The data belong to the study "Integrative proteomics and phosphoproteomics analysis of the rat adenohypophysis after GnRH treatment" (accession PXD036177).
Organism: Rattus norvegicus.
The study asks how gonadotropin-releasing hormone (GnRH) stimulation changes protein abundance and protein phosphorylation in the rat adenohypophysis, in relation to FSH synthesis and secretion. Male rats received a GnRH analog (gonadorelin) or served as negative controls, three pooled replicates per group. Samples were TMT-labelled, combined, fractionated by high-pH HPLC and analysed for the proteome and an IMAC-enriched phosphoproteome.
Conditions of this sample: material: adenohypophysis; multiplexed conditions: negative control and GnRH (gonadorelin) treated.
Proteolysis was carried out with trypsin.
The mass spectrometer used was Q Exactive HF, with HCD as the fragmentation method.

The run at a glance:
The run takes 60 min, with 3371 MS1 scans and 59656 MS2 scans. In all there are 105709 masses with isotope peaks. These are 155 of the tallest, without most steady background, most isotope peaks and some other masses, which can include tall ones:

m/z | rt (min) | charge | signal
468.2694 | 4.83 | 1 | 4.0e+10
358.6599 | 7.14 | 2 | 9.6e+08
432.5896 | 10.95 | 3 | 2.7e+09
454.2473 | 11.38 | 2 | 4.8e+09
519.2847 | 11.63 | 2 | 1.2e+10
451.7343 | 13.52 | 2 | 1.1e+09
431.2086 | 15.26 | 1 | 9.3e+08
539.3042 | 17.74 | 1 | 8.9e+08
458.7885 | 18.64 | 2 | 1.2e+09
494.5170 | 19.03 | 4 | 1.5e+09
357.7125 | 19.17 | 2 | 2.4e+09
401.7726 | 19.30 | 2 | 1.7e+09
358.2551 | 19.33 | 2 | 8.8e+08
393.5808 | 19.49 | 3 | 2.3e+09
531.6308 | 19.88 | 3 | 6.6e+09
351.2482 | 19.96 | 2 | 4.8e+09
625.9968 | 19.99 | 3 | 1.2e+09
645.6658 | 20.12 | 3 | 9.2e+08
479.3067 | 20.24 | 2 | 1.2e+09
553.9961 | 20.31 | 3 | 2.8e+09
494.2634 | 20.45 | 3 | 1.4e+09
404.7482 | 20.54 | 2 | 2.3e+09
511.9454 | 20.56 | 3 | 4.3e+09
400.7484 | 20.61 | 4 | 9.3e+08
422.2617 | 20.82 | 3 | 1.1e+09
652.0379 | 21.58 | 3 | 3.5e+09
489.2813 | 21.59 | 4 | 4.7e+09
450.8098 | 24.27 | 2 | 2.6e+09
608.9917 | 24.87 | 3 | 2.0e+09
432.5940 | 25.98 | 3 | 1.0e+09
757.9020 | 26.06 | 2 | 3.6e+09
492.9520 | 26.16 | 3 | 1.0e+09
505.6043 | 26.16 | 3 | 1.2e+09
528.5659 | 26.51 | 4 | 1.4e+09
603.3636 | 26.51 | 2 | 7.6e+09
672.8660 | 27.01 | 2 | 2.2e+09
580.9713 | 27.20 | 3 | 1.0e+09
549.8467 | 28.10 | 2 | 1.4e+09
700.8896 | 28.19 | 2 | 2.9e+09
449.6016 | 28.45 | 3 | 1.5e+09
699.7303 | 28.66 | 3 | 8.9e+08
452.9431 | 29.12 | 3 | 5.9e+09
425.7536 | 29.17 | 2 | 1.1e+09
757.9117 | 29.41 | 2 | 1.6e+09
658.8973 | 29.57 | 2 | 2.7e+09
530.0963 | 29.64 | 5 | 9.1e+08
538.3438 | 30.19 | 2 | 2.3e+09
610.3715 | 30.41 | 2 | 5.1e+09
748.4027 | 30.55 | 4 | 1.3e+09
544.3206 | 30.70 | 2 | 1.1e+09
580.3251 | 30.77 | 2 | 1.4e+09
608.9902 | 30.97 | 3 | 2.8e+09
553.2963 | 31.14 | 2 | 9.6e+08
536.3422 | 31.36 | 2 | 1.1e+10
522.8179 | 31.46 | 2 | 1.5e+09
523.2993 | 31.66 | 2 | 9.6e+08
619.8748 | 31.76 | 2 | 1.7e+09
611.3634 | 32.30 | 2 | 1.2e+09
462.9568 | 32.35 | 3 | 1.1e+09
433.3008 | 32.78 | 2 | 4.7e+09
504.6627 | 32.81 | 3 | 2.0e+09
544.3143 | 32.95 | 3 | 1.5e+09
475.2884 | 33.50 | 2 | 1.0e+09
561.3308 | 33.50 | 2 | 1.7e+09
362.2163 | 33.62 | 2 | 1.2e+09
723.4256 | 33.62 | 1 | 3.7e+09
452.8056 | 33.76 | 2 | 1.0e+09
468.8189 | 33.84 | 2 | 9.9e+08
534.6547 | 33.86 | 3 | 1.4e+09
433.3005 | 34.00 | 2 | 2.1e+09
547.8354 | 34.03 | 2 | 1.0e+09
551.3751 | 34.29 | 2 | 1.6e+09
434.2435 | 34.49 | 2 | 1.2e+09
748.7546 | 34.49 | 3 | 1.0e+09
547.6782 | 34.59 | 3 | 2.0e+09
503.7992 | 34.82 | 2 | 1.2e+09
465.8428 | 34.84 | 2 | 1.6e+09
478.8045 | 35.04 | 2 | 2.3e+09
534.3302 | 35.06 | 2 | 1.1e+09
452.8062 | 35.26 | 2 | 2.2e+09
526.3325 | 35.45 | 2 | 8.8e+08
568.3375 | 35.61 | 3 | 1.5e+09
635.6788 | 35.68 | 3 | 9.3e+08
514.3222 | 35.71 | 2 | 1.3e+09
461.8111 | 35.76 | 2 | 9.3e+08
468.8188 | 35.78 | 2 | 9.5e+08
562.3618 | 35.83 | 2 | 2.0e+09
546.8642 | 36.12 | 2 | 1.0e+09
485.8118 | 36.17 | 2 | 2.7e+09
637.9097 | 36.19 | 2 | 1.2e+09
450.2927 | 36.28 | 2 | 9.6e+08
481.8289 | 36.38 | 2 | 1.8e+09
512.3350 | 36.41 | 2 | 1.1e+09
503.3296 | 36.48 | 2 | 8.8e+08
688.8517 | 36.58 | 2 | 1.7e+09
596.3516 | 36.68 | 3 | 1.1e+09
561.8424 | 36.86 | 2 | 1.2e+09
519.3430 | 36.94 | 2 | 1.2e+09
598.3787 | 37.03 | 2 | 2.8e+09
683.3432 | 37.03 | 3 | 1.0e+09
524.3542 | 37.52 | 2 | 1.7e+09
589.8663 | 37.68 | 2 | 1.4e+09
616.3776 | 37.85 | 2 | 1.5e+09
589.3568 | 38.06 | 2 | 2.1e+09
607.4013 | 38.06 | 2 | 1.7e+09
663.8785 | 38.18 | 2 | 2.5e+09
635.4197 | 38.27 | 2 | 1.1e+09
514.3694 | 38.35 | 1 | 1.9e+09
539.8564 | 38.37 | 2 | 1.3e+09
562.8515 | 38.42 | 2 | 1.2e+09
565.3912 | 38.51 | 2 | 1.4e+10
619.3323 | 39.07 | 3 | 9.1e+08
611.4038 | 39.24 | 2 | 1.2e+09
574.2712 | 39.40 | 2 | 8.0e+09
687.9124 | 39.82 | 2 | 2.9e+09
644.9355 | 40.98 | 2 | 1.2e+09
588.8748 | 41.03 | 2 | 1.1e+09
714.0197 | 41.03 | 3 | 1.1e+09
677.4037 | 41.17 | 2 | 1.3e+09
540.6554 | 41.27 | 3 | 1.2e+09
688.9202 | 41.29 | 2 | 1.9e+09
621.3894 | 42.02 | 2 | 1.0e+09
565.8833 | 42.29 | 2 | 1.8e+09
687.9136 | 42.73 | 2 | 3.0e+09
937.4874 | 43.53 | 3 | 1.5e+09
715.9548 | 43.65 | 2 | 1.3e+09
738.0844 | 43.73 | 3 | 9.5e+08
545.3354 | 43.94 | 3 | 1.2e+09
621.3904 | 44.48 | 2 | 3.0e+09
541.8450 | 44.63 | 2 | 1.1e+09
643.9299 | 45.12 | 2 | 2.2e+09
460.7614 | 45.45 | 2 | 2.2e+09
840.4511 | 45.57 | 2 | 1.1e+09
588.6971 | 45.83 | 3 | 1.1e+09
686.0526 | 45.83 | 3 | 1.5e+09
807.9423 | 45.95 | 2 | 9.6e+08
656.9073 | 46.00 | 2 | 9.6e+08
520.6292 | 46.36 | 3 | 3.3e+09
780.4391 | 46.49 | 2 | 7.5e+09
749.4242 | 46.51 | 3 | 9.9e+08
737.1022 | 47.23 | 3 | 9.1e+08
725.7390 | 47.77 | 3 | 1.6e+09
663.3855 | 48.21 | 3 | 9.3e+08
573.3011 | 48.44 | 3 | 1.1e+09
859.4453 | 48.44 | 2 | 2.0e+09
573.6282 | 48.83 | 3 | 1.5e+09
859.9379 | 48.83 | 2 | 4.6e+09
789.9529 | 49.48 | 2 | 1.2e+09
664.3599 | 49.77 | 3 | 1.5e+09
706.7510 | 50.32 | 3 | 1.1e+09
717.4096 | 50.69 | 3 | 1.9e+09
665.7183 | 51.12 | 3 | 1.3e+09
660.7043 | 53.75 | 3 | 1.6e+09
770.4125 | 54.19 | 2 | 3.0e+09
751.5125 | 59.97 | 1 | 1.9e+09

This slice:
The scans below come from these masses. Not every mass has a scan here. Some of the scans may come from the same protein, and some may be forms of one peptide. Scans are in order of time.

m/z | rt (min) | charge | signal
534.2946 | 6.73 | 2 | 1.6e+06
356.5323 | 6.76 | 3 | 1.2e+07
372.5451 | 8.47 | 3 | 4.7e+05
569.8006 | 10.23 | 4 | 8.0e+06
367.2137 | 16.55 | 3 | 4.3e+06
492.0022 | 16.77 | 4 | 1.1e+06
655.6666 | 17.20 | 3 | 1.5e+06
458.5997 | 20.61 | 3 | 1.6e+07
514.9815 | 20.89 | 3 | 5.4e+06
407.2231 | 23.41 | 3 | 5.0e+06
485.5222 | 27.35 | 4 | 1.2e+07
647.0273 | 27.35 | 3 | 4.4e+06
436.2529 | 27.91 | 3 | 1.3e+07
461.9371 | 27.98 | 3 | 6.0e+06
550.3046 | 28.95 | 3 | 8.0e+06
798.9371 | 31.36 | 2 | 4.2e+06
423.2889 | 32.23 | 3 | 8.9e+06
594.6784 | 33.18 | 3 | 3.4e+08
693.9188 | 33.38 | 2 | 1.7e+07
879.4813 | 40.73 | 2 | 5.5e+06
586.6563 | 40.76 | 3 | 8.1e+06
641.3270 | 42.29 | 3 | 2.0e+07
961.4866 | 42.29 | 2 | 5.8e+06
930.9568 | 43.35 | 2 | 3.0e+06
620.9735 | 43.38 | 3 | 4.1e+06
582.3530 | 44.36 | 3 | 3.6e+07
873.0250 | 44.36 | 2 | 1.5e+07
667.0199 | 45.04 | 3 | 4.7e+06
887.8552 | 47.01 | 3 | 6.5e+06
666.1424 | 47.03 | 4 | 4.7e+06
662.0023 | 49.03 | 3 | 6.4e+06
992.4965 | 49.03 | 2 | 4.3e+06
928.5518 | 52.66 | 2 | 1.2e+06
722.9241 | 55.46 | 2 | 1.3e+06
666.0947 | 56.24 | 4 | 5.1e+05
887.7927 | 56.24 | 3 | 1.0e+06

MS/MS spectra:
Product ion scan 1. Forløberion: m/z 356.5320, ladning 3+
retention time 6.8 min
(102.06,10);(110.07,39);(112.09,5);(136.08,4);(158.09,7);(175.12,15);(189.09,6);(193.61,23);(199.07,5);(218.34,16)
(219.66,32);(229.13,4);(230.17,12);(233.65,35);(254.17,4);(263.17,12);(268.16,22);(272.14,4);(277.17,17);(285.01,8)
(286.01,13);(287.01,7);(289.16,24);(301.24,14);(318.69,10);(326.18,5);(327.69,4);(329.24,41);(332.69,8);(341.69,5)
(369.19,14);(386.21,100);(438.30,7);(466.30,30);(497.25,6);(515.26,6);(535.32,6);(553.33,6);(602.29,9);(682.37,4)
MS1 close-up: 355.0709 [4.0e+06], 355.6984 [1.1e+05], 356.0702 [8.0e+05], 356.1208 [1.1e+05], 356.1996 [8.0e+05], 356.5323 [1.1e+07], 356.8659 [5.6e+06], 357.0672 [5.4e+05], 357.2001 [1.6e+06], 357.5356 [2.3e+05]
ID: [+229.1629]-VHSEPGGR (99%)
From: Laminin subunit alpha 2 (Lama2, A0A8I5ZPP7)
Fragment assignments:
y4 386.21
b1 329.24
imm(H) 110.07
b2++ 233.65
b2 466.30
y3 289.16
y4++ 193.61
b3-H2O++ 268.16
b3++ 277.17
y1 175.12
a1 301.24
y4-NH3 369.19
whole tag 230.17
imm(E) 102.06
y6 602.29
b4-H2O++ 332.69
y1-NH3 158.09
a2 438.30
y5 515.26
b3-H2O 535.32
y5-H2O 497.25
b3 553.33
b4++ 341.69
imm(R-NH3) 112.09
y3-NH3 272.14
b4 682.37

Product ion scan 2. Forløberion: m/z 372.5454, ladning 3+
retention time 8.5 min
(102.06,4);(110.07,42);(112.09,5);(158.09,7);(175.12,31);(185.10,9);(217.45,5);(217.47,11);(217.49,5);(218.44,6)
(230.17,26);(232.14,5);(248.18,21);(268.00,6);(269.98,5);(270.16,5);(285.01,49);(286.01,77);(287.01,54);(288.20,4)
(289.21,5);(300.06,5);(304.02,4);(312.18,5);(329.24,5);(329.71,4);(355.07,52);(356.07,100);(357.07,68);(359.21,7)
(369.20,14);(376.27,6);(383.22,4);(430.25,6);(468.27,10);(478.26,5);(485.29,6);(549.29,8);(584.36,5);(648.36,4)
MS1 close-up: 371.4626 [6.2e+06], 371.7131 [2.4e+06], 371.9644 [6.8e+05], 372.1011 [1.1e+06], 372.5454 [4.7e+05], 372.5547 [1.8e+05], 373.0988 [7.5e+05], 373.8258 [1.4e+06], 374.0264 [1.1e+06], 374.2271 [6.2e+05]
ID: [+229.1629]-M[+15.9949]TAVVHGR (99%)
From: Rieske domain-containing protein (Rfesd, A6I4F6)
Fragment assignments:
imm(H) 110.07
y1 175.12
whole tag 230.17
y3 369.20
y4 468.27
y3++ 185.10
b3 549.29
y1-NH3 158.09
b3-CH4SO 485.29
y2 232.14
imm(R-NH3) 112.09
b2 478.26
b4 648.36

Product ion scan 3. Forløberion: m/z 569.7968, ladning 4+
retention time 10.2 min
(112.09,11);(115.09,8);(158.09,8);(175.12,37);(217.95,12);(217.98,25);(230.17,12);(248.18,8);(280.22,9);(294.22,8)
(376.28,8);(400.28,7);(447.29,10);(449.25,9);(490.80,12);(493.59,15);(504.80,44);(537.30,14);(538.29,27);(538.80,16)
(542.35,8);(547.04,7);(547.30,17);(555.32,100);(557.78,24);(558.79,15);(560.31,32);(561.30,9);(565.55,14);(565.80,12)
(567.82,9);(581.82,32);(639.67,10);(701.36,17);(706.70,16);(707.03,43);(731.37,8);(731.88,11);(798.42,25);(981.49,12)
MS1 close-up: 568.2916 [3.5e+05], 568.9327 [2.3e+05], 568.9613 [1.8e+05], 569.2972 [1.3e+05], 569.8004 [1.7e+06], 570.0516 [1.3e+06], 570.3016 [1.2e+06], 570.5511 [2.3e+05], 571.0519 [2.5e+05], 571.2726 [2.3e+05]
ID: [+229.1629]-K[+229.1629]TGQC[+57.0215]EC[+57.0215]RPNVQGQR (90%)
From: Laminin subunit alpha 2 (Lama2, A0A8I5ZPP7)
Fragment assignments:
y1 175.12
b6++ 581.82
y7 798.42
y9++ 557.78
y6 701.36
b8+++ 493.59
p-NH3++++ 565.55
whole tag 230.17
p-NH3++++ 13C 565.80
imm(R-NH3) 112.09
b8-NH3++ 13C 731.88
b12+++ 639.67
y1-NH3 158.09
b1++ 294.22
b8-NH3++ 731.37

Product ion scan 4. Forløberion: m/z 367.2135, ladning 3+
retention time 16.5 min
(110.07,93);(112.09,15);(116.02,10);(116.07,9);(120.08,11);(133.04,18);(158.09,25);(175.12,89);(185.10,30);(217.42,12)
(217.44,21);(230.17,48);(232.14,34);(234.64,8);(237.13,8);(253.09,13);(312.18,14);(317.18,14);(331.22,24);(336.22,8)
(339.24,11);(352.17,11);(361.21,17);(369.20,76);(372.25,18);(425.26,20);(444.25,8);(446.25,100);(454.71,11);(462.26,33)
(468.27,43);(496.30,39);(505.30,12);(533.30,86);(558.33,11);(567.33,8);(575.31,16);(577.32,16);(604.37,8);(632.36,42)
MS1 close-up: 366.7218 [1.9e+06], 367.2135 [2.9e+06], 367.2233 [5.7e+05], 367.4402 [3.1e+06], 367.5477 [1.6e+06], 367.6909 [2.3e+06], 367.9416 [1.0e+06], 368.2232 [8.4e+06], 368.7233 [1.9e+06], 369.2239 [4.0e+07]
Against scan 2, this peptide measures about 16.00 Da lighter. Shared peaks include that scan's y1, y2, y3, y3++ and y4. Shifted by that mass: that scan's b2 to 462.26, b3 to 533.30, b4 to 632.36.
ID: [+229.1629]-MTAVVHGR (99%)
From: Rieske domain-containing protein (Rfesd, A6I4F6)
Fragment assignments:
imm(H) 110.07
y1 175.12
b3 533.30
y3 369.20
whole tag 230.17
y4 468.27
b4 632.36
y2 232.14
b2 462.26
y3++ 185.10
y1-NH3 158.09
b1 361.21
imm(R-NH3) 112.09
a3 505.30
y3-NH3 352.17
b2-H2O 444.25
y5 567.33
y4++ 234.64
VH internal 237.13
a4 604.37

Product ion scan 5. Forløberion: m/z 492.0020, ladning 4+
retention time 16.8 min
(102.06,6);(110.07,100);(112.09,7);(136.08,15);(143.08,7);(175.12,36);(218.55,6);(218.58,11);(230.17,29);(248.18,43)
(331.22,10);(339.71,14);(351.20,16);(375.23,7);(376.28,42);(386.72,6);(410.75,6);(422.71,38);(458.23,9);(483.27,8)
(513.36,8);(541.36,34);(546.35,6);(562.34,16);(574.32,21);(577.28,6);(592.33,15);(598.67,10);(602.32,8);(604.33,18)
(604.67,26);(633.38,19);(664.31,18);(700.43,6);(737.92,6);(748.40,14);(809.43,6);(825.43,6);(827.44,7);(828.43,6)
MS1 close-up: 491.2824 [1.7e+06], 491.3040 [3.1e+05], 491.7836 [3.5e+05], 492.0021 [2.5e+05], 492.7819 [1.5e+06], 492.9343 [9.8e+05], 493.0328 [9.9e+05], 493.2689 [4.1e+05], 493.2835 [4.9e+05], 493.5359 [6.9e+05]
ID: [+229.1629]-TPIHAAATN[+0.9840]GHSEC[+57.0215]LR (90%)
From: Ankyrin repeat domain 28 (Ankrd28, A0A8I6APS9)
Fragment assignments:
imm(H) 110.07
y1 175.12
b3 541.36
whole tag 230.17
y5 664.31
b4++ 339.71
b1 331.22
a3 513.36
b5++ 375.23
imm(R-NH3) 112.09
b6++ 410.75
y4 577.28
imm(E) 102.06

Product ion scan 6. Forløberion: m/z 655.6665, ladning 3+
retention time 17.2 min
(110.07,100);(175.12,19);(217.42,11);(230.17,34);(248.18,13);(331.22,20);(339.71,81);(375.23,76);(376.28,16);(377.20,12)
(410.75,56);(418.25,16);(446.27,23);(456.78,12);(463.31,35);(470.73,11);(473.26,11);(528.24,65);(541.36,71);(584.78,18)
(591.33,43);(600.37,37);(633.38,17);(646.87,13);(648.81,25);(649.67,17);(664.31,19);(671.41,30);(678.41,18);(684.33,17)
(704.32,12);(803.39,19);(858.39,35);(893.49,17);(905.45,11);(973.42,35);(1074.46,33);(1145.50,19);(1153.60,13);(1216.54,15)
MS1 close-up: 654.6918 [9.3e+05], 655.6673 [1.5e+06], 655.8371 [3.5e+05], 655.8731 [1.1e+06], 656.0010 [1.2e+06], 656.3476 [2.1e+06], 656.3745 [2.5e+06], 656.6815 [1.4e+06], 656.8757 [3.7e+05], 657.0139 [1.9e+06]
Same neutral mass as scan 5, at another charge and at about the same time. The peaks in common include scan 5's b1, b3, b4++, b5++, b6++, y1 and y5.
ID: [+229.1629]-TPIHAAATN[+0.9840]GHSEC[+57.0215]LR (99%)
From: Ankyrin repeat domain 28 (Ankrd28, A0A8I6APS9)
Fragment assignments:
imm(H) 110.07
b4++ 339.71
b5++ 375.23
b3 541.36
b6++ 410.75
y7 858.39
y8 973.42
whole tag 230.17
y9 1074.46
b7++ 446.27
b1 331.22
y1 175.12
y10 1145.50
y5 664.31
b4 678.41
p-H2O+++ 649.67
y11 1216.54

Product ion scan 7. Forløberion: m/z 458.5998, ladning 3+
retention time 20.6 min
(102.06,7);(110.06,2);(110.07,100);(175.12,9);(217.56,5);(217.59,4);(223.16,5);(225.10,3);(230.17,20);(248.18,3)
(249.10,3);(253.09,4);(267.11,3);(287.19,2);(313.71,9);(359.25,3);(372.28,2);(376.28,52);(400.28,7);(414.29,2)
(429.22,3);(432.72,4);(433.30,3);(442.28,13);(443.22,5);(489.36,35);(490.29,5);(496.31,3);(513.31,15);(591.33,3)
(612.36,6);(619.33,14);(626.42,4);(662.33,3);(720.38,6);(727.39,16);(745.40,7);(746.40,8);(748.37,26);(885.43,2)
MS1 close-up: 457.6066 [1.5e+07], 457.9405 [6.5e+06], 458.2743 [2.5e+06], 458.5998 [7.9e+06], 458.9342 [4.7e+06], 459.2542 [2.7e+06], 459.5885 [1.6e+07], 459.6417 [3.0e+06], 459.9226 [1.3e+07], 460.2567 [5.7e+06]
ID: [+229.1629]-ELM[+15.9949]EHLK[+229.1629] (85%)
From: Coiled-coil domain-containing protein 184 (Ccdc184, Q4V8F1)
Fragment assignments:
imm(H) 110.07
y1 376.28
y2 489.36
b4 748.37
whole tag 230.17
b3 619.33
y3++ 313.71
imm(E) 102.06
a4 720.38
b5++ 443.22
y3 626.42
y1-NH3 359.25
a3 591.33
EH-H2O internal 249.10
EH internal 267.11
b5 885.43

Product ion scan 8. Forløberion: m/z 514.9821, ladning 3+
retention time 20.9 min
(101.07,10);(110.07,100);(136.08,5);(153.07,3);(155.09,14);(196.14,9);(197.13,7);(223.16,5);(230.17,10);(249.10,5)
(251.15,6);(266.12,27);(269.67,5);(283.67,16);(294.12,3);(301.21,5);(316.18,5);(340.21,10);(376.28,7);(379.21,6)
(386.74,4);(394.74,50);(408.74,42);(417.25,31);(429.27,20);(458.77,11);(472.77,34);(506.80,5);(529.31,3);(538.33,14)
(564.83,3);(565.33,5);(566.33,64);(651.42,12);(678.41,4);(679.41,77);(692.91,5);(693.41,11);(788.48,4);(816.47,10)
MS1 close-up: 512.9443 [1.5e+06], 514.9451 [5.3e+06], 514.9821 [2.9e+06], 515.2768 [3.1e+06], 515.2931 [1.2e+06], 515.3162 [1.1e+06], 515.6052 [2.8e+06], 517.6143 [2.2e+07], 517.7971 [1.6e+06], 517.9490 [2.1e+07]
ID: [+229.1629]-K[+229.1629]YSGC[+57.0215]LK[+229.1629] (60%)
From: Laminin subunit alpha 2 (Lama2, A0A8I5ZPP7), if the peptide is right
Fragment assignments:
whole tag 230.17
y1 376.28
imm(Y) 136.08

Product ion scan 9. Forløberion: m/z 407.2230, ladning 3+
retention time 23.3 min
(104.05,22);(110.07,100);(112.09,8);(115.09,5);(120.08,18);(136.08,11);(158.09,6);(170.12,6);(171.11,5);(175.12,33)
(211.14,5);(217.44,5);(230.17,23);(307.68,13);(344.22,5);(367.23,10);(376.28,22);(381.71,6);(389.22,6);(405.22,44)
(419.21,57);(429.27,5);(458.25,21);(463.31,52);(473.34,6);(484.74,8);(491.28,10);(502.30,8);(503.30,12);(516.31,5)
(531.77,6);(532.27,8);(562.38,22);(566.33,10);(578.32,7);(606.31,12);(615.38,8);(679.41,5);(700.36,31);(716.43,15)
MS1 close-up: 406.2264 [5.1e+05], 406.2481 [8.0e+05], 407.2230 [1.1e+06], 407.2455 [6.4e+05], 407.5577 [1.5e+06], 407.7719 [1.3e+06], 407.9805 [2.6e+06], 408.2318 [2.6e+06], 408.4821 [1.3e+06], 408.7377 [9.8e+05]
ID: [+42.0106]-M[+15.9949]RIFRPWR (30%)
From: Receptor (chemosensory) transporter protein 1 (Rtp1, D4AEN1), if the peptide is right
Fragment assignments:
y1 175.12
imm(M) 104.05
y3 458.25
imm(F) 120.08
y4++ 307.68
b4 606.31
imm(R-NH3) 112.09
a4 578.32
y1-NH3 158.09
b5++ 381.71

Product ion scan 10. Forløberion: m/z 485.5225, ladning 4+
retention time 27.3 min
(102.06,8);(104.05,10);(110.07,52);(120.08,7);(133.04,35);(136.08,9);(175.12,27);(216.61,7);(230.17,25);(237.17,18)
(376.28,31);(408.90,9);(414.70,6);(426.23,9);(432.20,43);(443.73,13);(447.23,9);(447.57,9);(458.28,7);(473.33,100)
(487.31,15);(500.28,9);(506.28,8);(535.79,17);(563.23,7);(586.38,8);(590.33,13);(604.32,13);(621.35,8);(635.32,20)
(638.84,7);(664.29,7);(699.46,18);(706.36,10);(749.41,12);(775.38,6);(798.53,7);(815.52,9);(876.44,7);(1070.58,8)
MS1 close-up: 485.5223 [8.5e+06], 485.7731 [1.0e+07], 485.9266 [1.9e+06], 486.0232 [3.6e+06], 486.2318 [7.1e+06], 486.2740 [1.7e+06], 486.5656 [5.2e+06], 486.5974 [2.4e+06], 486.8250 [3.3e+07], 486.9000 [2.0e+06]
ID: [+229.1629]-EVYQHLAHC[+57.0215]VPK[+229.1629] (99%)
From: E3 ubiquitin-protein ligase (Ubr2, D5MTH0)
Fragment assignments:
y2 473.33
imm(H) 110.07
imm(C(cam)) 133.04
y1 376.28
whole tag 230.17
y2++ 237.17
b7++ 535.79
b8++ 604.32
b5++ 443.73
b4 749.41
imm(Y) 136.08
b6++ 500.28
b7 1070.58
imm(E) 102.06
b3 621.35
b2 458.28
Probable second peptide in the scan: [+229.1629]-FEEASTMPC[+57.0215]R/3 at m/z 486.23, with y1 175.12, y3 432.20, b2 506.28, b3 635.32, y5 664.29, b4 706.36

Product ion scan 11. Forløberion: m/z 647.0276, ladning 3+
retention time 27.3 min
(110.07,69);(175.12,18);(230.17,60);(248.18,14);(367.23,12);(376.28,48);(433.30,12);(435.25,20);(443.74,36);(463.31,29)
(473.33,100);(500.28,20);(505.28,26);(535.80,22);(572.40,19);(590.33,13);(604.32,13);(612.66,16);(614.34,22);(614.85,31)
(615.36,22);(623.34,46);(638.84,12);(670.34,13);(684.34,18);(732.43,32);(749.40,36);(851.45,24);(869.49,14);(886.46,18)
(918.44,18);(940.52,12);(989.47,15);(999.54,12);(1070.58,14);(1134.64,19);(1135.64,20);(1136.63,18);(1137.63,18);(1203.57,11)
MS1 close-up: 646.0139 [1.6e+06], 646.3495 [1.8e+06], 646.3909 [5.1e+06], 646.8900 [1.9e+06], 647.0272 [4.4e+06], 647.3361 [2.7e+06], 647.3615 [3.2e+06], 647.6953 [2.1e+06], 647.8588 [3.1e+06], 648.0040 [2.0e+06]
Same neutral mass as scan 10, in a different charge state and at about the same time. Shared peaks include scan 10's b4, b5++, b6++, b7, b7++, b8++, y1 and y2.
ID: [+229.1629]-EVYQHLAHC[+57.0215]VPK[+229.1629] (99%)
From: E3 ubiquitin-protein ligase (Ubr2, D5MTH0)
Fragment assignments:
y2 473.33
imm(H) 110.07
whole tag 230.17
y1 376.28
b5++ 443.74
b4 749.40
y4 732.43
b7++ 535.80
b6++ 500.28
y5++ 435.25
y3 572.40
b9++ 684.34
b5 886.46
b7 1070.58
y5 869.49
b8++ 604.32
b6 999.54
y6 940.52

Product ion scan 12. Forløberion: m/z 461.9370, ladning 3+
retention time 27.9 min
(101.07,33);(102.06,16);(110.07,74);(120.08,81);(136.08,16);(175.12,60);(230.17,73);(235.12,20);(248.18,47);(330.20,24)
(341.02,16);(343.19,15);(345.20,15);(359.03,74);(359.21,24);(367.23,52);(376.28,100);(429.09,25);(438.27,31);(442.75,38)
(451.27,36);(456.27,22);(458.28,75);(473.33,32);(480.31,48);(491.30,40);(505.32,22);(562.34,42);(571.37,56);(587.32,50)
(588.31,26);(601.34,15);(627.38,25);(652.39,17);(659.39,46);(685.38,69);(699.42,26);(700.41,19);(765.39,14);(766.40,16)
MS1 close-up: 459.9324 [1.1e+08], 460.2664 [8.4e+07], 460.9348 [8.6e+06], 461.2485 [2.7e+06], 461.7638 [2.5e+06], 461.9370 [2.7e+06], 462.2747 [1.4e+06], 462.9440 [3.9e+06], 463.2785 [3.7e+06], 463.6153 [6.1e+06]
ID: [+229.1629]-EVLQPHLYR (99%)
From: Anoctamin (Ano8, A0A8I6GCQ3)
Fragment assignments:
b2 458.28
imm(H) 110.07
whole tag 230.17
y5 685.38
y1 175.12
b3 571.37
y3 451.27
imm(Q) 101.07
b4 699.42
b1 359.21
p-NH3+++ 456.27
imm(Y) 136.08
imm(E) 102.06
y5++ 343.19

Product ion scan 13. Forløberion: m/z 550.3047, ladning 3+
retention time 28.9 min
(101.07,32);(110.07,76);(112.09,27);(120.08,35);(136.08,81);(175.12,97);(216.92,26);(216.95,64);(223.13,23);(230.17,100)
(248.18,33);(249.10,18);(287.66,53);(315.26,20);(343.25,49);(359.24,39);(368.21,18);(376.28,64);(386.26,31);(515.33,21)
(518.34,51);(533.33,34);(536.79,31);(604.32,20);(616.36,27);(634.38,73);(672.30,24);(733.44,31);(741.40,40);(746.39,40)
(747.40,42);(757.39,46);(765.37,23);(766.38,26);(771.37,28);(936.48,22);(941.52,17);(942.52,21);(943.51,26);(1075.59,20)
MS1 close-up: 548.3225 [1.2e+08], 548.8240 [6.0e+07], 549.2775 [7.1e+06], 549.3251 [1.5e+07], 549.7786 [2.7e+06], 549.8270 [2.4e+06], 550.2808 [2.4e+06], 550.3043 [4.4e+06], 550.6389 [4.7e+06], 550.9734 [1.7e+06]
ID: [+229.1629]-GVFTVQVDENRR (99%)
From: Laminin subunit alpha 2 (Lama2, A0A8I5ZPP7)
Fragment assignments:
whole tag 230.17
y1 175.12
b4 634.38
y4++ 287.66
imm(F) 120.08
b3 533.33
imm(Q) 101.07
b2 386.26
b5 733.44
y6-NH3 771.37
imm(R-NH3) 112.09
b4-H2O 616.36
y5-NH3 672.30
y3++ 223.13
b8 1075.59

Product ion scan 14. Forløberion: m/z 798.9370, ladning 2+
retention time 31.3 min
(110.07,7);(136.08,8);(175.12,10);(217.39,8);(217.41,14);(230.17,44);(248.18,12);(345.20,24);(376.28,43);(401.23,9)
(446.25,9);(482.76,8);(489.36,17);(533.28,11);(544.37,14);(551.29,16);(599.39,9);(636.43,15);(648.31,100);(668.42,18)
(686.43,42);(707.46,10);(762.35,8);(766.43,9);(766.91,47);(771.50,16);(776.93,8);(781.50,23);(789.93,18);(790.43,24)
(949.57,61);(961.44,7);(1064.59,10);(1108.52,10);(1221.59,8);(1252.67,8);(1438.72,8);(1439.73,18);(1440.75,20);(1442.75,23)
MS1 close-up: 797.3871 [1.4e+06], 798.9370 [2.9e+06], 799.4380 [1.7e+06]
ID: [+229.1629]-DTSN[+0.9840]NQAFLK[+229.1629] (99%)
From: Igh-6 protein (Igh-6, Q569B3)
Fragment assignments:
b4 648.31
y6 949.57
whole tag 230.17
y1 376.28
b1 345.20
p-NH3++ 790.43
p-H2O++ 789.93
y2 489.36
y3 636.43
b3 533.28
y4 707.46
b8 1108.52
y7 1064.59
b2 446.25
b5 762.35
b9 1221.59
y9 1252.67
b7 961.44

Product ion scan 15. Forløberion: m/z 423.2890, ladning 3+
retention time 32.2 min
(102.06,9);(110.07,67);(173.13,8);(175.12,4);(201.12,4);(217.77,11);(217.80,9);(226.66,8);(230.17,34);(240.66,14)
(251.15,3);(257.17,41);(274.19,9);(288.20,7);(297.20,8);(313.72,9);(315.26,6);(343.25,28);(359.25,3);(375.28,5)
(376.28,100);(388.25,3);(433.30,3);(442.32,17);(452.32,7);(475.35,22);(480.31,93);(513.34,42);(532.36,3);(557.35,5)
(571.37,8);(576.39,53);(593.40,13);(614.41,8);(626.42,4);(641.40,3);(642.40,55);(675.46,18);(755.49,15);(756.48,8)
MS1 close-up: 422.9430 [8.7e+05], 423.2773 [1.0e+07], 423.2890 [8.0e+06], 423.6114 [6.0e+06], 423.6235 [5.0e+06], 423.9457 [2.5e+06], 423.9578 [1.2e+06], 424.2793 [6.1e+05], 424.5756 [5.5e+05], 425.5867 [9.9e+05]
ID: [+229.1629]-IHIVTVK[+229.1629] (98%)
From: Rieske domain-containing protein (Rfesd, A6I4F6)
Fragment assignments:
y1 376.28
b2 480.31
imm(H) 110.07
y3 576.39
whole tag 230.17
b1 343.25
y2 475.35
y4 675.46
b2++ 240.66
b3 593.40
b3++ 297.20
VT-CO internal 173.13
a2 452.32
a1 315.26
VT internal 201.12
y1-NH3 359.25
b5-H2O++ 388.25
HI internal 251.15

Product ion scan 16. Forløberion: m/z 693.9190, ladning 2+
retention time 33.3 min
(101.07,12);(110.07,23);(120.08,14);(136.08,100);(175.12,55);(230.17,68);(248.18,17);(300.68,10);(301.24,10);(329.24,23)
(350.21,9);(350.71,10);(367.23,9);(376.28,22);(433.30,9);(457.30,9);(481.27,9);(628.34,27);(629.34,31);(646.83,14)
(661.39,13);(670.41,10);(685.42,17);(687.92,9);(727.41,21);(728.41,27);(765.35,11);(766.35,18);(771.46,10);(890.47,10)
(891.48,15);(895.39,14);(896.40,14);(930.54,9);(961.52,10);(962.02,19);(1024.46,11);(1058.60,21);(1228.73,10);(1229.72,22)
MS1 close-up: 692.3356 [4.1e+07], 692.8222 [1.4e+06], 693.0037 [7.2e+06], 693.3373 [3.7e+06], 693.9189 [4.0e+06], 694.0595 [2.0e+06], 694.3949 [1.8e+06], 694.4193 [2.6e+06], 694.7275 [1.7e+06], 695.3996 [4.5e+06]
ID: [+229.1629]-VQNVTISQLR (99%)
From: Cytosolic endo-beta-N-acetylglucosaminidase (Engase, A6HL61)
Fragment assignments:
whole tag 230.17
y1 175.12
b1 329.24
y9 1058.60
imm(Q) 101.07
a1 301.24
b4 670.41
b5 771.46
b2 457.30
y6-H2O++ 350.21
y8 930.54

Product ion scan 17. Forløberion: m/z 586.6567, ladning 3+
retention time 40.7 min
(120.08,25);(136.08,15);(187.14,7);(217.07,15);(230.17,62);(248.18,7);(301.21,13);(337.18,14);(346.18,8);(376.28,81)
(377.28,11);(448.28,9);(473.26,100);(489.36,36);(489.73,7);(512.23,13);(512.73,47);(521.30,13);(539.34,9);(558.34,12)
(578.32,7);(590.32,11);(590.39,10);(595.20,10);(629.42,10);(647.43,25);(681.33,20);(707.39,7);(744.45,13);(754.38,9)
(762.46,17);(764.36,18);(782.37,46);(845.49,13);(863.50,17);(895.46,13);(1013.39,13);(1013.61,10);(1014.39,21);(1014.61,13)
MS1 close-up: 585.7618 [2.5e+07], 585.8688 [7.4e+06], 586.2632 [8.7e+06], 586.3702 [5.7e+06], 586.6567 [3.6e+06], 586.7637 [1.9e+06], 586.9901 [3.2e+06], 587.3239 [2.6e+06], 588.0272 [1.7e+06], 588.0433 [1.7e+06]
ID: [+229.1629]-FSGC[+57.0215]TLTDGTLK[+229.1629] (99%)
From: Vacuolar protein sorting-associated protein 53 homolog (Vps53, A6HGU5)
Fragment assignments:
y1 376.28
whole tag 230.17
b5 782.37
y2 489.36
y4 647.43
imm(F) 120.08
b4 681.33
b5-H2O 764.36
y5 762.46
y6 863.50
b3 521.30
b6 895.46
y6-H2O 845.49
y5-H2O 744.45
y4-H2O 629.42
a5 754.38

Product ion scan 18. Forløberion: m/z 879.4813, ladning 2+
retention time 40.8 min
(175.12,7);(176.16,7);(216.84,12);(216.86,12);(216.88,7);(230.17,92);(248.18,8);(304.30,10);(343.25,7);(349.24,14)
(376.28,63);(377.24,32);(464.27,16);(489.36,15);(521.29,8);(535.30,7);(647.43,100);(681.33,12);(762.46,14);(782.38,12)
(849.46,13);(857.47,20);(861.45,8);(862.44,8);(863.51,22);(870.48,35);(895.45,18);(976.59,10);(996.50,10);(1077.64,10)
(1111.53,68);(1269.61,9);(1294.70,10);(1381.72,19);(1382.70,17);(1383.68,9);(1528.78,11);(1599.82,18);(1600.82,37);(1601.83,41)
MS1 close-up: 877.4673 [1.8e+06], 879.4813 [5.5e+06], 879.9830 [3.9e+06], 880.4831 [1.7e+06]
Same neutral mass as scan 17, in a different charge state and at about the same time. Recurring here: that scan's b4, b5, b6, y1, y2, y4, y5 and y6.
ID: [+229.1629]-FSGC[+57.0215]TLTDGTLK[+229.1629] (99%)
From: Vacuolar protein sorting-associated protein 53 homolog (Vps53, A6HGU5)
Fragment assignments:
y4 647.43
whole tag 230.17
b8 1111.53
y1 376.28
p-H2O++ 870.48
b1 377.24
y6 863.51
y11 1381.72
b6 895.45
b11 1382.70
b2 464.27
y2 489.36
y5 762.46
a1 349.24
b5 782.38
b4 681.33
y8 1077.64
y10 1294.70
b7 996.50
y7 976.59
b10 1269.61
b3 521.29

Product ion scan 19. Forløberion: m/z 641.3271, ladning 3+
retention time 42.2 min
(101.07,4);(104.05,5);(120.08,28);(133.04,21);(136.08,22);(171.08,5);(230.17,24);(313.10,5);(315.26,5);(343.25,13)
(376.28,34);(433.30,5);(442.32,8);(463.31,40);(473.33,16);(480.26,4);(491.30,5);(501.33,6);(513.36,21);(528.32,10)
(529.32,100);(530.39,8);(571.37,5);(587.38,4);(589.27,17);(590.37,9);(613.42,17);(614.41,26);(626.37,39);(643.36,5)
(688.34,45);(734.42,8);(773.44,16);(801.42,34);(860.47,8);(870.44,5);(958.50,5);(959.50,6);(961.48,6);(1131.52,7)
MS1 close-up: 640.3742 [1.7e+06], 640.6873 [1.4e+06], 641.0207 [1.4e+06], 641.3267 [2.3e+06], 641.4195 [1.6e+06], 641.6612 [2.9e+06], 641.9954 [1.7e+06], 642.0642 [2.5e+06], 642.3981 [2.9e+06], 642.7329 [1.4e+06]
ID: [+229.1629]-DDEVIC[+57.0215]TSFYSK[+229.1629] (99%)
From: Laminin subunit alpha 2 (Lama2, A0A8I5ZPP7)
Fragment assignments:
b4 688.34
y2 463.31
y3 626.37
y1 376.28
b5 801.42
imm(F) 120.08
whole tag 230.17
imm(Y) 136.08
imm(C(cam)) 133.04
b3 589.27
y4 773.44
y5 860.47
b8-H2O 1131.52
p++ 961.48

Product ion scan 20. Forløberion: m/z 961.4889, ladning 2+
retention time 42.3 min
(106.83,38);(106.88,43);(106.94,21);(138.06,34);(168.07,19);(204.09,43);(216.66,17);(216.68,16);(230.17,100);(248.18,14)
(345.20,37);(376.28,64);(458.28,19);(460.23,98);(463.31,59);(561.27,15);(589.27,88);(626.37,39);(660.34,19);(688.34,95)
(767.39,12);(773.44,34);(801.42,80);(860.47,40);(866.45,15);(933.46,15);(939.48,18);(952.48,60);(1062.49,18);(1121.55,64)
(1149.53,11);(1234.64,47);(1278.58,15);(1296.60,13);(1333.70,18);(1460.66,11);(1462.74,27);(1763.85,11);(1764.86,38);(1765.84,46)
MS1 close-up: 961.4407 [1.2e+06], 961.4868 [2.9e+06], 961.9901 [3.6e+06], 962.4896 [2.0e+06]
The same neutral mass as scan 19, in a different charge state and at about the same time. Recurring here: that scan's b3, b4, b5, y1, y2, y3, y4 and y5.
ID: [+229.1629]-DDEVIC[+57.0215]TSFYSK[+229.1629] (99%)
From: Laminin subunit alpha 2 (Lama2, A0A8I5ZPP7)
Fragment assignments:
whole tag 230.17
b2 460.23
b4 688.34
b3 589.27
b5 801.42
y7 1121.55
y1 376.28
p-H2O++ 952.48
y2 463.31
y8 1234.64
y5 860.47
y3 626.37
b1 345.20
y4 773.44
y10 1462.74
a4 660.34
b7 1062.49
y9 1333.70
b9-H2O 1278.58
b9 1296.60
b8 1149.53

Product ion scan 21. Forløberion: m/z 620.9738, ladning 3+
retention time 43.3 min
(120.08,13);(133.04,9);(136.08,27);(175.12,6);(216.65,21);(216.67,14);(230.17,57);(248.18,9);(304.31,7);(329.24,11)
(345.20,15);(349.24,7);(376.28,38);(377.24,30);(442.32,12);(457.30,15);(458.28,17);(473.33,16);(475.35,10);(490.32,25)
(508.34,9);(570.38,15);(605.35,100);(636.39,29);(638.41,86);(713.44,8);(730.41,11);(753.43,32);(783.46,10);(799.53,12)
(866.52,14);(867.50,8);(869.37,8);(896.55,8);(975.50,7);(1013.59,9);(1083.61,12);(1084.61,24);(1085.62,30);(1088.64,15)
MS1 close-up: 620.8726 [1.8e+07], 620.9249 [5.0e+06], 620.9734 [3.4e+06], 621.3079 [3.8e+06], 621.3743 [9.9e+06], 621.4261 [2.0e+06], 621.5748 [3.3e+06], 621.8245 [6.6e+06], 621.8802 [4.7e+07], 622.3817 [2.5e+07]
ID: [+229.1629]-QVIC[+57.0215]VYTDDFTDR (85%)
From: UPF0696 protein C11orf68 homolog (Bles03, Q566Q8)
Fragment assignments:
whole tag 230.17
imm(Y) 136.08
b3 570.38
b2 457.30
imm(F) 120.08
b4 730.41
imm(C(cam)) 133.04
y7 869.37
y1 175.12

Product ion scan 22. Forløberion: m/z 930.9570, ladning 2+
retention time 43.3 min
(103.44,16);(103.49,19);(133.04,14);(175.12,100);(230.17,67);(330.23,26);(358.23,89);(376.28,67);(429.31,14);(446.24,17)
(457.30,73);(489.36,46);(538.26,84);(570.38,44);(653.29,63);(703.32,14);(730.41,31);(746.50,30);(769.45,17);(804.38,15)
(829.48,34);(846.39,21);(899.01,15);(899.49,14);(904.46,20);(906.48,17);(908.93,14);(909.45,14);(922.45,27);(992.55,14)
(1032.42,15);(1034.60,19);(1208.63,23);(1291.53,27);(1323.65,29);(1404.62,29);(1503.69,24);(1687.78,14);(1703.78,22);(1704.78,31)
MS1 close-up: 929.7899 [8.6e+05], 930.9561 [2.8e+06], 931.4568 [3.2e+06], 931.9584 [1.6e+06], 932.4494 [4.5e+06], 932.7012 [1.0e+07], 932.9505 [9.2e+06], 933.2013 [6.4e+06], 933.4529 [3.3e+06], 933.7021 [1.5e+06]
The same neutral mass as scan 21, at another charge and at about the same time. The peaks in common include that scan's b2, b3, b4 and y1.
ID: [+229.1629]-QVIC[+57.0215]VYTDDFTDR (99%)
From: UPF0696 protein C11orf68 homolog (Bles03, Q566Q8)
Fragment assignments:
y1 175.12
b1 358.23
y4 538.26
b2 457.30
whole tag 230.17
y5 653.29
b3 570.38
b5 829.48
b4 730.41
b9 1323.65
y11 1404.62
y10 1291.53
p-NH3++ 922.45
a1 330.23
y12 1503.69
b8 1208.63
y8 1032.42
b6 992.55
imm(C(cam)) 133.04
a2 429.31

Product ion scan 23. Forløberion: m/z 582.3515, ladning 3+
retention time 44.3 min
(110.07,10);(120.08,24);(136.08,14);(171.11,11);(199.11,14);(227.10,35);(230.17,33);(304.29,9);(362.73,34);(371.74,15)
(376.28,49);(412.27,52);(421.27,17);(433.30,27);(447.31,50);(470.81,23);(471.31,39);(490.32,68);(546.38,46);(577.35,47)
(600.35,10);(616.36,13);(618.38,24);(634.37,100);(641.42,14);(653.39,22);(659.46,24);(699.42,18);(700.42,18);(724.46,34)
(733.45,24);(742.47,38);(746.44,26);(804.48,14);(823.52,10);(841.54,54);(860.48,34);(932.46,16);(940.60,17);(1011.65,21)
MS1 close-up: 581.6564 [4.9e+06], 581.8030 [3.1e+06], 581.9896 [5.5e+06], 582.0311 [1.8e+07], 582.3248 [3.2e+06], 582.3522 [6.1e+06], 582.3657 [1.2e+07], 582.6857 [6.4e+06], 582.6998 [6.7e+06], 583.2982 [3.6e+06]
ID: [+229.1629]-GIAFQNPEIVAK[+229.1629] (99%)
From: Laminin subunit alpha 2 (Lama2, A0A8I5ZPP7)
Fragment assignments:
y2 447.31
y1 376.28
y3 546.38
b3 471.31
b6 860.48
whole tag 230.17
b5 746.44
b4 618.38
y4 659.46
imm(F) 120.08
Probable second peptide in the scan: [+229.1629]-VLQATVVAVGSGGK[+229.1629]/3 at m/z 582.03, with y2 433.30, y3 490.32, y4 577.35, y5 634.37, b4 641.42, y6 733.45, b5 742.47, y7 804.48, b6 841.54, b7 940.60

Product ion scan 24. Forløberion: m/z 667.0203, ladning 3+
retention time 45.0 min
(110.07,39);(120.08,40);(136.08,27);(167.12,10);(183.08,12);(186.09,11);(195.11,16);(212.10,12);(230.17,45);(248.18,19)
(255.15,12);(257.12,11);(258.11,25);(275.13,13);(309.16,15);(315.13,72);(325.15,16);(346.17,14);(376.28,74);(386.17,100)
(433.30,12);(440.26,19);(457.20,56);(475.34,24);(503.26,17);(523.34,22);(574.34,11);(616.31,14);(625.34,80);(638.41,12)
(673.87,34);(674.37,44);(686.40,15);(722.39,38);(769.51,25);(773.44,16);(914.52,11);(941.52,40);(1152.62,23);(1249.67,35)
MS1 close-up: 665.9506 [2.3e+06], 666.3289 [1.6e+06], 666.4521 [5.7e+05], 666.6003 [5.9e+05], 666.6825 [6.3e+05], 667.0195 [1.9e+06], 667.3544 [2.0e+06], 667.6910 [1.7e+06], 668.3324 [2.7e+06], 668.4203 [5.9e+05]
ID: [+42.0106]-SAGGAAVPPPPNPAVSFPAPR (99%)
From: Mal, T-cell differentiation protein 2 (Mal2, A0ABK0LCG0)
Fragment assignments:
b5 386.17
y12++ 625.34
b4 315.13
b6 457.20
y6 674.37
y9 941.52
imm(F) 120.08
y14++ 722.39
y12 1249.67
y13++ 673.87
b3 258.11
y11 1152.62
y4 440.26
PPPPN internal 503.26
y7 773.44
PP internal 195.11
PPN internal 309.16
b2-H2O 183.08
PN internal 212.10
y2-NH3 255.15
AGGA internal 257.12
AGG internal 186.09
PP-CO internal 167.12

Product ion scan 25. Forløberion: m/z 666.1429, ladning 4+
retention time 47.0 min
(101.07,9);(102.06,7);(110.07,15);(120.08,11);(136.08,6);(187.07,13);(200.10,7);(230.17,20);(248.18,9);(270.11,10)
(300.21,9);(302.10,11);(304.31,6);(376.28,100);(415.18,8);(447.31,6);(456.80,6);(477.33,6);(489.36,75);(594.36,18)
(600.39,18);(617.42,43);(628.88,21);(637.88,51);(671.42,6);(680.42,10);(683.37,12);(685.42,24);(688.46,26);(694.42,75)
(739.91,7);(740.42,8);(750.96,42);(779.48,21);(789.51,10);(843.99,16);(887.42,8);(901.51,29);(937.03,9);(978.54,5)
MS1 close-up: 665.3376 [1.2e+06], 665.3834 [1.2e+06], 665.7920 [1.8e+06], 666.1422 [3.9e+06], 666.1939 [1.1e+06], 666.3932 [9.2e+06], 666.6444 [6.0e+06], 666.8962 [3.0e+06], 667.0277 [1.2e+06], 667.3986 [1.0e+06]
ID: [+229.1629]-K[+229.1629]VPEFQSLIGEDATAQLK[+229.1629] (99%)
From: Mannose-6-phosphate isomerase (Mpi, Q68FX1)
Fragment assignments:
y1 376.28
b8++ 694.42
y2 489.36
b7++ 637.88
y3 617.42
b9++ 750.96
b12++ 901.51
y4 688.46
b8-H2O++ 685.42
b10++ 779.48
b7-H2O++ 628.88
whole tag 230.17
y3-NH3 600.39
b6++ 594.36
b11++ 843.99
GE internal 187.07
imm(F) 120.08
GED internal 302.10
y5 789.51
b13++ 937.03
imm(Q) 101.07
IGED internal 415.18
imm(E) 102.06
AQ internal 200.10
b4++ 456.80
b14-H2O++ 978.54

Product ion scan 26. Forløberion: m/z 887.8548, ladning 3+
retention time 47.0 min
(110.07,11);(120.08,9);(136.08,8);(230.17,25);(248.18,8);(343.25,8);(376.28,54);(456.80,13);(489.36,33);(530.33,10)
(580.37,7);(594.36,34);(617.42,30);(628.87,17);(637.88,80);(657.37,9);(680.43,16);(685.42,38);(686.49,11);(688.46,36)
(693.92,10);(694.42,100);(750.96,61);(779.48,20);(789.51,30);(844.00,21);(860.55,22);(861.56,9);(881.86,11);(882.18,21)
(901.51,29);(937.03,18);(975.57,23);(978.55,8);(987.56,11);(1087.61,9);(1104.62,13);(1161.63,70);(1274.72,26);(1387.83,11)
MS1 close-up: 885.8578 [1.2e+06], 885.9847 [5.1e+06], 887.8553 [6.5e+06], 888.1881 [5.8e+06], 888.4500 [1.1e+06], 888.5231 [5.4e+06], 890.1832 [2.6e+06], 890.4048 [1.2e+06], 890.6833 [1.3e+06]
Same neutral mass as scan 25, at another charge and at about the same time. Shared peaks include that scan's b11++, b12++, b13++, y1, y2, y3, y4 and y5.
ID: [+229.1629]-K[+229.1629]VPEFQSLIGEDATAQLK[+229.1629] (99%)
From: Mannose-6-phosphate isomerase (Mpi, Q68FX1)
Fragment assignments:
b8++ 694.42
b7++ 637.88
y9 1161.63
b9++ 750.96
y1 376.28
b8-H2O++ 685.42
y4 688.46
b6++ 594.36
y2 489.36
y5 789.51
y3 617.42
b12++ 901.51
y10 1274.72
whole tag 230.17
y7 975.57
y6 860.55
b11++ 844.00
p-NH3+++ 882.18
b10++ 779.48
b13++ 937.03
b7-H2O++ 628.87
b4++ 456.80
y8 1104.62
b8 1387.83
b14++ 987.56
b2 686.49
b5++ 530.33
imm(F) 120.08
b14-H2O++ 978.55

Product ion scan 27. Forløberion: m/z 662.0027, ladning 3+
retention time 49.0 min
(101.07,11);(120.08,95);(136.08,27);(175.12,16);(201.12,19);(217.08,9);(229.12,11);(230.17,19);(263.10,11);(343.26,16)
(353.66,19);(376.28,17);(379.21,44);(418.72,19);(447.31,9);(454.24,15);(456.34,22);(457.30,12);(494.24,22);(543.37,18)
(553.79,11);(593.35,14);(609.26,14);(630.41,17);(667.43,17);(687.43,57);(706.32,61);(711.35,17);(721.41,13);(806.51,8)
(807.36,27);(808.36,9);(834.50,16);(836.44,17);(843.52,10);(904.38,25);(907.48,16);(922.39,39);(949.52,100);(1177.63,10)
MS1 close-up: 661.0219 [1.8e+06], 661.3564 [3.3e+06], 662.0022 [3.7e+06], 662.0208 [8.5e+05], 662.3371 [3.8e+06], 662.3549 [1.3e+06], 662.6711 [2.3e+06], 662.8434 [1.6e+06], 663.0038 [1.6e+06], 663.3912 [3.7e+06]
ID: [+229.1629]-LLSSGFDIDTPDDFGR (99%)
From: Ankyrin repeat domain 28 (Ankrd28, A0A8I6APS9)
Fragment assignments:
b7 949.52
imm(F) 120.08
y6 706.32
b5 687.43
y3 379.21
y8 922.39
y7 807.36
y8-H2O 904.38
b2 456.34
y4 494.24
y6++ 353.66
LS internal 201.12
whole tag 230.17
b3 543.37
b4 630.41
y1 175.12
b6 834.50
b1 343.26
y5 609.26
FD internal 263.10
DI internal 229.12
b9 1177.63
DT internal 217.08

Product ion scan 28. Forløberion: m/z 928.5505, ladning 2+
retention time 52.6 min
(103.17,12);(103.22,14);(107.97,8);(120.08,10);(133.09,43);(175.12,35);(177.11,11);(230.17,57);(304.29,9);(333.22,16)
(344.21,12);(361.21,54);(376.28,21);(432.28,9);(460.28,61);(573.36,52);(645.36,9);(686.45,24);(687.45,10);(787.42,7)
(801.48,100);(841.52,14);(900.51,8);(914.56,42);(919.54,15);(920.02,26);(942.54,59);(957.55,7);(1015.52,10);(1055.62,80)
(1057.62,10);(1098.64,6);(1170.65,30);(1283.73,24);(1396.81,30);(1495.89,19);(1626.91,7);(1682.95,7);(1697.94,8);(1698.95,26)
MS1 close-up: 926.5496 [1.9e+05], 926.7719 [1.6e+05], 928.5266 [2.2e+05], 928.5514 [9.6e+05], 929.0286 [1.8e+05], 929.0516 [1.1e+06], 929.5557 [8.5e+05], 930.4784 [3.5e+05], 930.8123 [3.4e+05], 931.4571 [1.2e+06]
ID: [+229.1629]-MVLLDLPSIGSQVVR (99%)
From: Vacuolar protein sorting-associated protein 53 homolog (Vps53, A6HGU5)
Fragment assignments:
b5 801.48
y10 1055.62
b2 460.28
y9 942.54
whole tag 230.17
b1 361.21
b3 573.36
b6 914.56
y1 175.12
y13 1396.81
y11 1170.65
b4 686.45
y12 1283.73
y14 1495.89
a1 333.22
p-H2O++ 919.54
y6 645.36
a2 432.28
b8 1098.64

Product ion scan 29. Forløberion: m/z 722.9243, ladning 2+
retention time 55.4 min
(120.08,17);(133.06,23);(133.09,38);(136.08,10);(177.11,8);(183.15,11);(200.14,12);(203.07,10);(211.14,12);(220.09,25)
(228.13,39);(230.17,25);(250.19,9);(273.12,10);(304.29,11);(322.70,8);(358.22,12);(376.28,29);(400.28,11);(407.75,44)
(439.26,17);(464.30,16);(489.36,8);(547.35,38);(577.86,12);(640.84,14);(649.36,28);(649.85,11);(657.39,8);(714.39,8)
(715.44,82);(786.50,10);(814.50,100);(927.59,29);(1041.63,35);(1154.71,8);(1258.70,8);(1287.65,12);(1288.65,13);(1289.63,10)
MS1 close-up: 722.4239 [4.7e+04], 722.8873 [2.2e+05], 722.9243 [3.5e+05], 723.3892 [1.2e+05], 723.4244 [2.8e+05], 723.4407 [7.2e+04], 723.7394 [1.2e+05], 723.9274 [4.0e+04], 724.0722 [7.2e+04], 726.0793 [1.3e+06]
ID: [+229.1629]-GLFPAVLNLASN (99%)
From: Laminin subunit alpha 2 (Lama2, A0A8I5ZPP7)
Fragment assignments:
b6 814.50
b5 715.44
LN internal 228.13
b3 547.35
b8 1041.63
b7 927.59
y2 220.09
whole tag 230.17
y1 133.06
imm(F) 120.08
LN-CO internal 200.14
b2 400.28
y2-NH3 203.07
y3-H2O 273.12
b9 1154.71

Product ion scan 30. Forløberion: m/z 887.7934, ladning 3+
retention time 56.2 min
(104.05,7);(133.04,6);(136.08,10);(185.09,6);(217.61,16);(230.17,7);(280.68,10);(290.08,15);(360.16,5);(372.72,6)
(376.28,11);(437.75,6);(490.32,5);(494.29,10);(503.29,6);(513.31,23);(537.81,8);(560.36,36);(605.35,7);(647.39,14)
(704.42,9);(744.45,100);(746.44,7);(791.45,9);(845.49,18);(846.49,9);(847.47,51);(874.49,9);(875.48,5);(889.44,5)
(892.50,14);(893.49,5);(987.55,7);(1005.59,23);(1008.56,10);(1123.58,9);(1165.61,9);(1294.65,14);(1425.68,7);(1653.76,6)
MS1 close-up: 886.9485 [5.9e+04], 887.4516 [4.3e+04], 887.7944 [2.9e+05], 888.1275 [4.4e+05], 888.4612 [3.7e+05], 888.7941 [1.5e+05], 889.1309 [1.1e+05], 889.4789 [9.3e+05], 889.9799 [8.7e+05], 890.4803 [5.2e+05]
ID: [+229.1629]-FIDVSTLC[+57.0215]EMLDYTPSPSK[+229.1629] (99%)
From: Mannose-6-phosphate isomerase (Mpi, Q68FX1)
Fragment assignments:
y5 744.45
y3 560.36
b7 1005.59
y6 845.49
C[+57.0215]E internal 290.08
y4 647.39
b6 892.50
b9 1294.65
y1 376.28
y7 1008.56
imm(Y) 136.08
y3++ 280.68
b6-H2O 874.49
y8 1123.58
b4 704.42
b5 791.45
b8 1165.61
b3 605.35
b10 1425.68
imm(M) 104.05
whole tag 230.17
imm(C(cam)) 133.04
PS internal 185.09
y5++ 372.72
b2 490.32
MLD internal 360.16

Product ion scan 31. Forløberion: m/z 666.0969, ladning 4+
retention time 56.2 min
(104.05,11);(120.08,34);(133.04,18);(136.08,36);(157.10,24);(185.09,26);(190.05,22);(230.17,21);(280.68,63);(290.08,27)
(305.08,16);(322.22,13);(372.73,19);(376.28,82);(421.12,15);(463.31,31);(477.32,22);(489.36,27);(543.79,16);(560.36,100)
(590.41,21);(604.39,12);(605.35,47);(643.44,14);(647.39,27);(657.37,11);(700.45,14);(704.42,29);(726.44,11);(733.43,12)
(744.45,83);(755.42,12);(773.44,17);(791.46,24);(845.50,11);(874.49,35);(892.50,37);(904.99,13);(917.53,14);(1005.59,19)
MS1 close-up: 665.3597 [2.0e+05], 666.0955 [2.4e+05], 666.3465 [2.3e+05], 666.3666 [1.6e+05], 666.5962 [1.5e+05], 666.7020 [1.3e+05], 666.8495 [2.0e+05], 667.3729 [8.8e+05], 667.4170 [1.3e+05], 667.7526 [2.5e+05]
Same neutral mass as scan 30, at another charge and at about the same time. Recurring here: that scan's b7, y1, y3, y3++, y4, y5, y5++ and y6.
ID: [+229.1629]-FIDVSTLC[+57.0215]EMLDYTPSPSK[+229.1629] (99%)
From: Mannose-6-phosphate isomerase (Mpi, Q68FX1)
Fragment assignments:
y3 560.36
y5 744.45
y1 376.28
y3++ 280.68
b3 605.35
b6 892.50
imm(Y) 136.08
b6-H2O 874.49
imm(F) 120.08
y2 463.31
b4 704.42
C[+57.0215]E internal 290.08
y4 647.39
PS internal 185.09
b5 791.46
PS-CO internal 157.10
whole tag 230.17
b7 1005.59
y5++ 372.73
imm(C(cam)) 133.04
b5-H2O 773.44
C[+57.0215]EM internal 421.12
y5-H2O 726.44
y6 845.50
imm(M) 104.05

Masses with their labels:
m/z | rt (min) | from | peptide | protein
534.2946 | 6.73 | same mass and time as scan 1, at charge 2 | [+229.1629]-VHSEPGGR | Lama2
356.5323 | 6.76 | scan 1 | [+229.1629]-VHSEPGGR | Lama2
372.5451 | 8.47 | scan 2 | [+229.1629]-M[+15.9949]TAVVHGR | Rfesd
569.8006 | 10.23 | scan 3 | [+229.1629]-K[+229.1629]TGQC[+57.0215]EC[+57.0215]RPNVQGQR | Lama2
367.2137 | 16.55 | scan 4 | [+229.1629]-MTAVVHGR | Rfesd
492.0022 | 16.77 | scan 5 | [+229.1629]-TPIHAAATN[+0.9840]GHSEC[+57.0215]LR | Ankrd28
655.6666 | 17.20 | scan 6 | [+229.1629]-TPIHAAATN[+0.9840]GHSEC[+57.0215]LR | Ankrd28
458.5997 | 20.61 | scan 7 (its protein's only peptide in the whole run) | [+229.1629]-ELM[+15.9949]EHLK[+229.1629] | Ccdc184 (rests on one peptide)
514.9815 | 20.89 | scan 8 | [+229.1629]-K[+229.1629]YSGC[+57.0215]LK[+229.1629] (uncertain) | Lama2, if the peptide is right
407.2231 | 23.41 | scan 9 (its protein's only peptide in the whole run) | [+42.0106]-M[+15.9949]RIFRPWR (only a guess) | Rtp1, if the peptide is right (rests on one peptide)
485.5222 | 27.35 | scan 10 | [+229.1629]-EVYQHLAHC[+57.0215]VPK[+229.1629] | Ubr2
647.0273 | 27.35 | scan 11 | [+229.1629]-EVYQHLAHC[+57.0215]VPK[+229.1629] | Ubr2
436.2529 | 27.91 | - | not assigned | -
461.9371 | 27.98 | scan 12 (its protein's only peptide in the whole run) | [+229.1629]-EVLQPHLYR | Ano8 (rests on one peptide)
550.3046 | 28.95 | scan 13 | [+229.1629]-GVFTVQVDENRR | Lama2
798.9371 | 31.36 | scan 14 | [+229.1629]-DTSN[+0.9840]NQAFLK[+229.1629] | Igh-6
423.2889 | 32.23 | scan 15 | [+229.1629]-IHIVTVK[+229.1629] | Rfesd
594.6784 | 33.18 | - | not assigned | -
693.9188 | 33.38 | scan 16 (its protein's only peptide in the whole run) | [+229.1629]-VQNVTISQLR | Engase (rests on one peptide)
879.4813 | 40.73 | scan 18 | [+229.1629]-FSGC[+57.0215]TLTDGTLK[+229.1629] | Vps53
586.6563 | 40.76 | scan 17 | [+229.1629]-FSGC[+57.0215]TLTDGTLK[+229.1629] | Vps53
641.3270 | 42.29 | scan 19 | [+229.1629]-DDEVIC[+57.0215]TSFYSK[+229.1629] | Lama2
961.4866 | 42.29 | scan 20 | [+229.1629]-DDEVIC[+57.0215]TSFYSK[+229.1629] | Lama2
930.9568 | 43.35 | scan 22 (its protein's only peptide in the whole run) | [+229.1629]-QVIC[+57.0215]VYTDDFTDR | Bles03 (rests on one peptide)
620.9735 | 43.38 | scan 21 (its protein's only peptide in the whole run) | [+229.1629]-QVIC[+57.0215]VYTDDFTDR | Bles03 (rests on one peptide)
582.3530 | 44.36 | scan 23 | [+229.1629]-GIAFQNPEIVAK[+229.1629] | Lama2
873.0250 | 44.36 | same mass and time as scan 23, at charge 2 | [+229.1629]-GIAFQNPEIVAK[+229.1629] | Lama2
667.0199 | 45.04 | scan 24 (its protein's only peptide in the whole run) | [+42.0106]-SAGGAAVPPPPNPAVSFPAPR | Mal2 (rests on one peptide)
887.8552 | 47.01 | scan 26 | [+229.1629]-K[+229.1629]VPEFQSLIGEDATAQLK[+229.1629] | Mpi
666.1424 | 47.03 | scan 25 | [+229.1629]-K[+229.1629]VPEFQSLIGEDATAQLK[+229.1629] | Mpi
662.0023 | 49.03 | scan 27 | [+229.1629]-LLSSGFDIDTPDDFGR | Ankrd28
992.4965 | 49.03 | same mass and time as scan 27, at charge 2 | [+229.1629]-LLSSGFDIDTPDDFGR | Ankrd28
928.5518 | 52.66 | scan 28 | [+229.1629]-MVLLDLPSIGSQVVR | Vps53
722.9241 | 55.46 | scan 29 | [+229.1629]-GLFPAVLNLASN | Lama2
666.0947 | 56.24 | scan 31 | [+229.1629]-FIDVSTLC[+57.0215]EMLDYTPSPSK[+229.1629] | Mpi
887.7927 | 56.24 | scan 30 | [+229.1629]-FIDVSTLC[+57.0215]EMLDYTPSPSK[+229.1629] | Mpi

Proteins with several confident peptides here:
- Scans 1, 3, 13, 19, 20, 23 and 29: 6 peptides of Laminin subunit alpha 2 (Lama2, A0A8I5ZPP7). These scans cover residues 125-136, 281-292, 1020-1034, 1296-1307, 1488-1495 and 2714-2725 of its 3203 residues. Scan 8 may belong here too.
- Scans 2, 4 and 15: 2 peptides of Rieske domain-containing protein (Rfesd, A6I4F6). These scans cover residues 29-36 and 116-122 of its 154 residues.
- Scans 5, 6 and 27: 2 peptides of Ankyrin repeat domain 28 (Ankrd28, A0A8I6APS9). These scans cover residues 416-431 and 644-659 of its 1078 residues.
- Scans 17, 18 and 28: 2 peptides of Vacuolar protein sorting-associated protein 53 homolog (Vps53, A6HGU5). These scans cover residues 362-373 and 705-719 of its 832 residues.
- Scans 25, 26, 30 and 31: 2 peptides of Mannose-6-phosphate isomerase (Mpi, Q68FX1). These scans cover residues 163-180 and 302-320 of its 423 residues.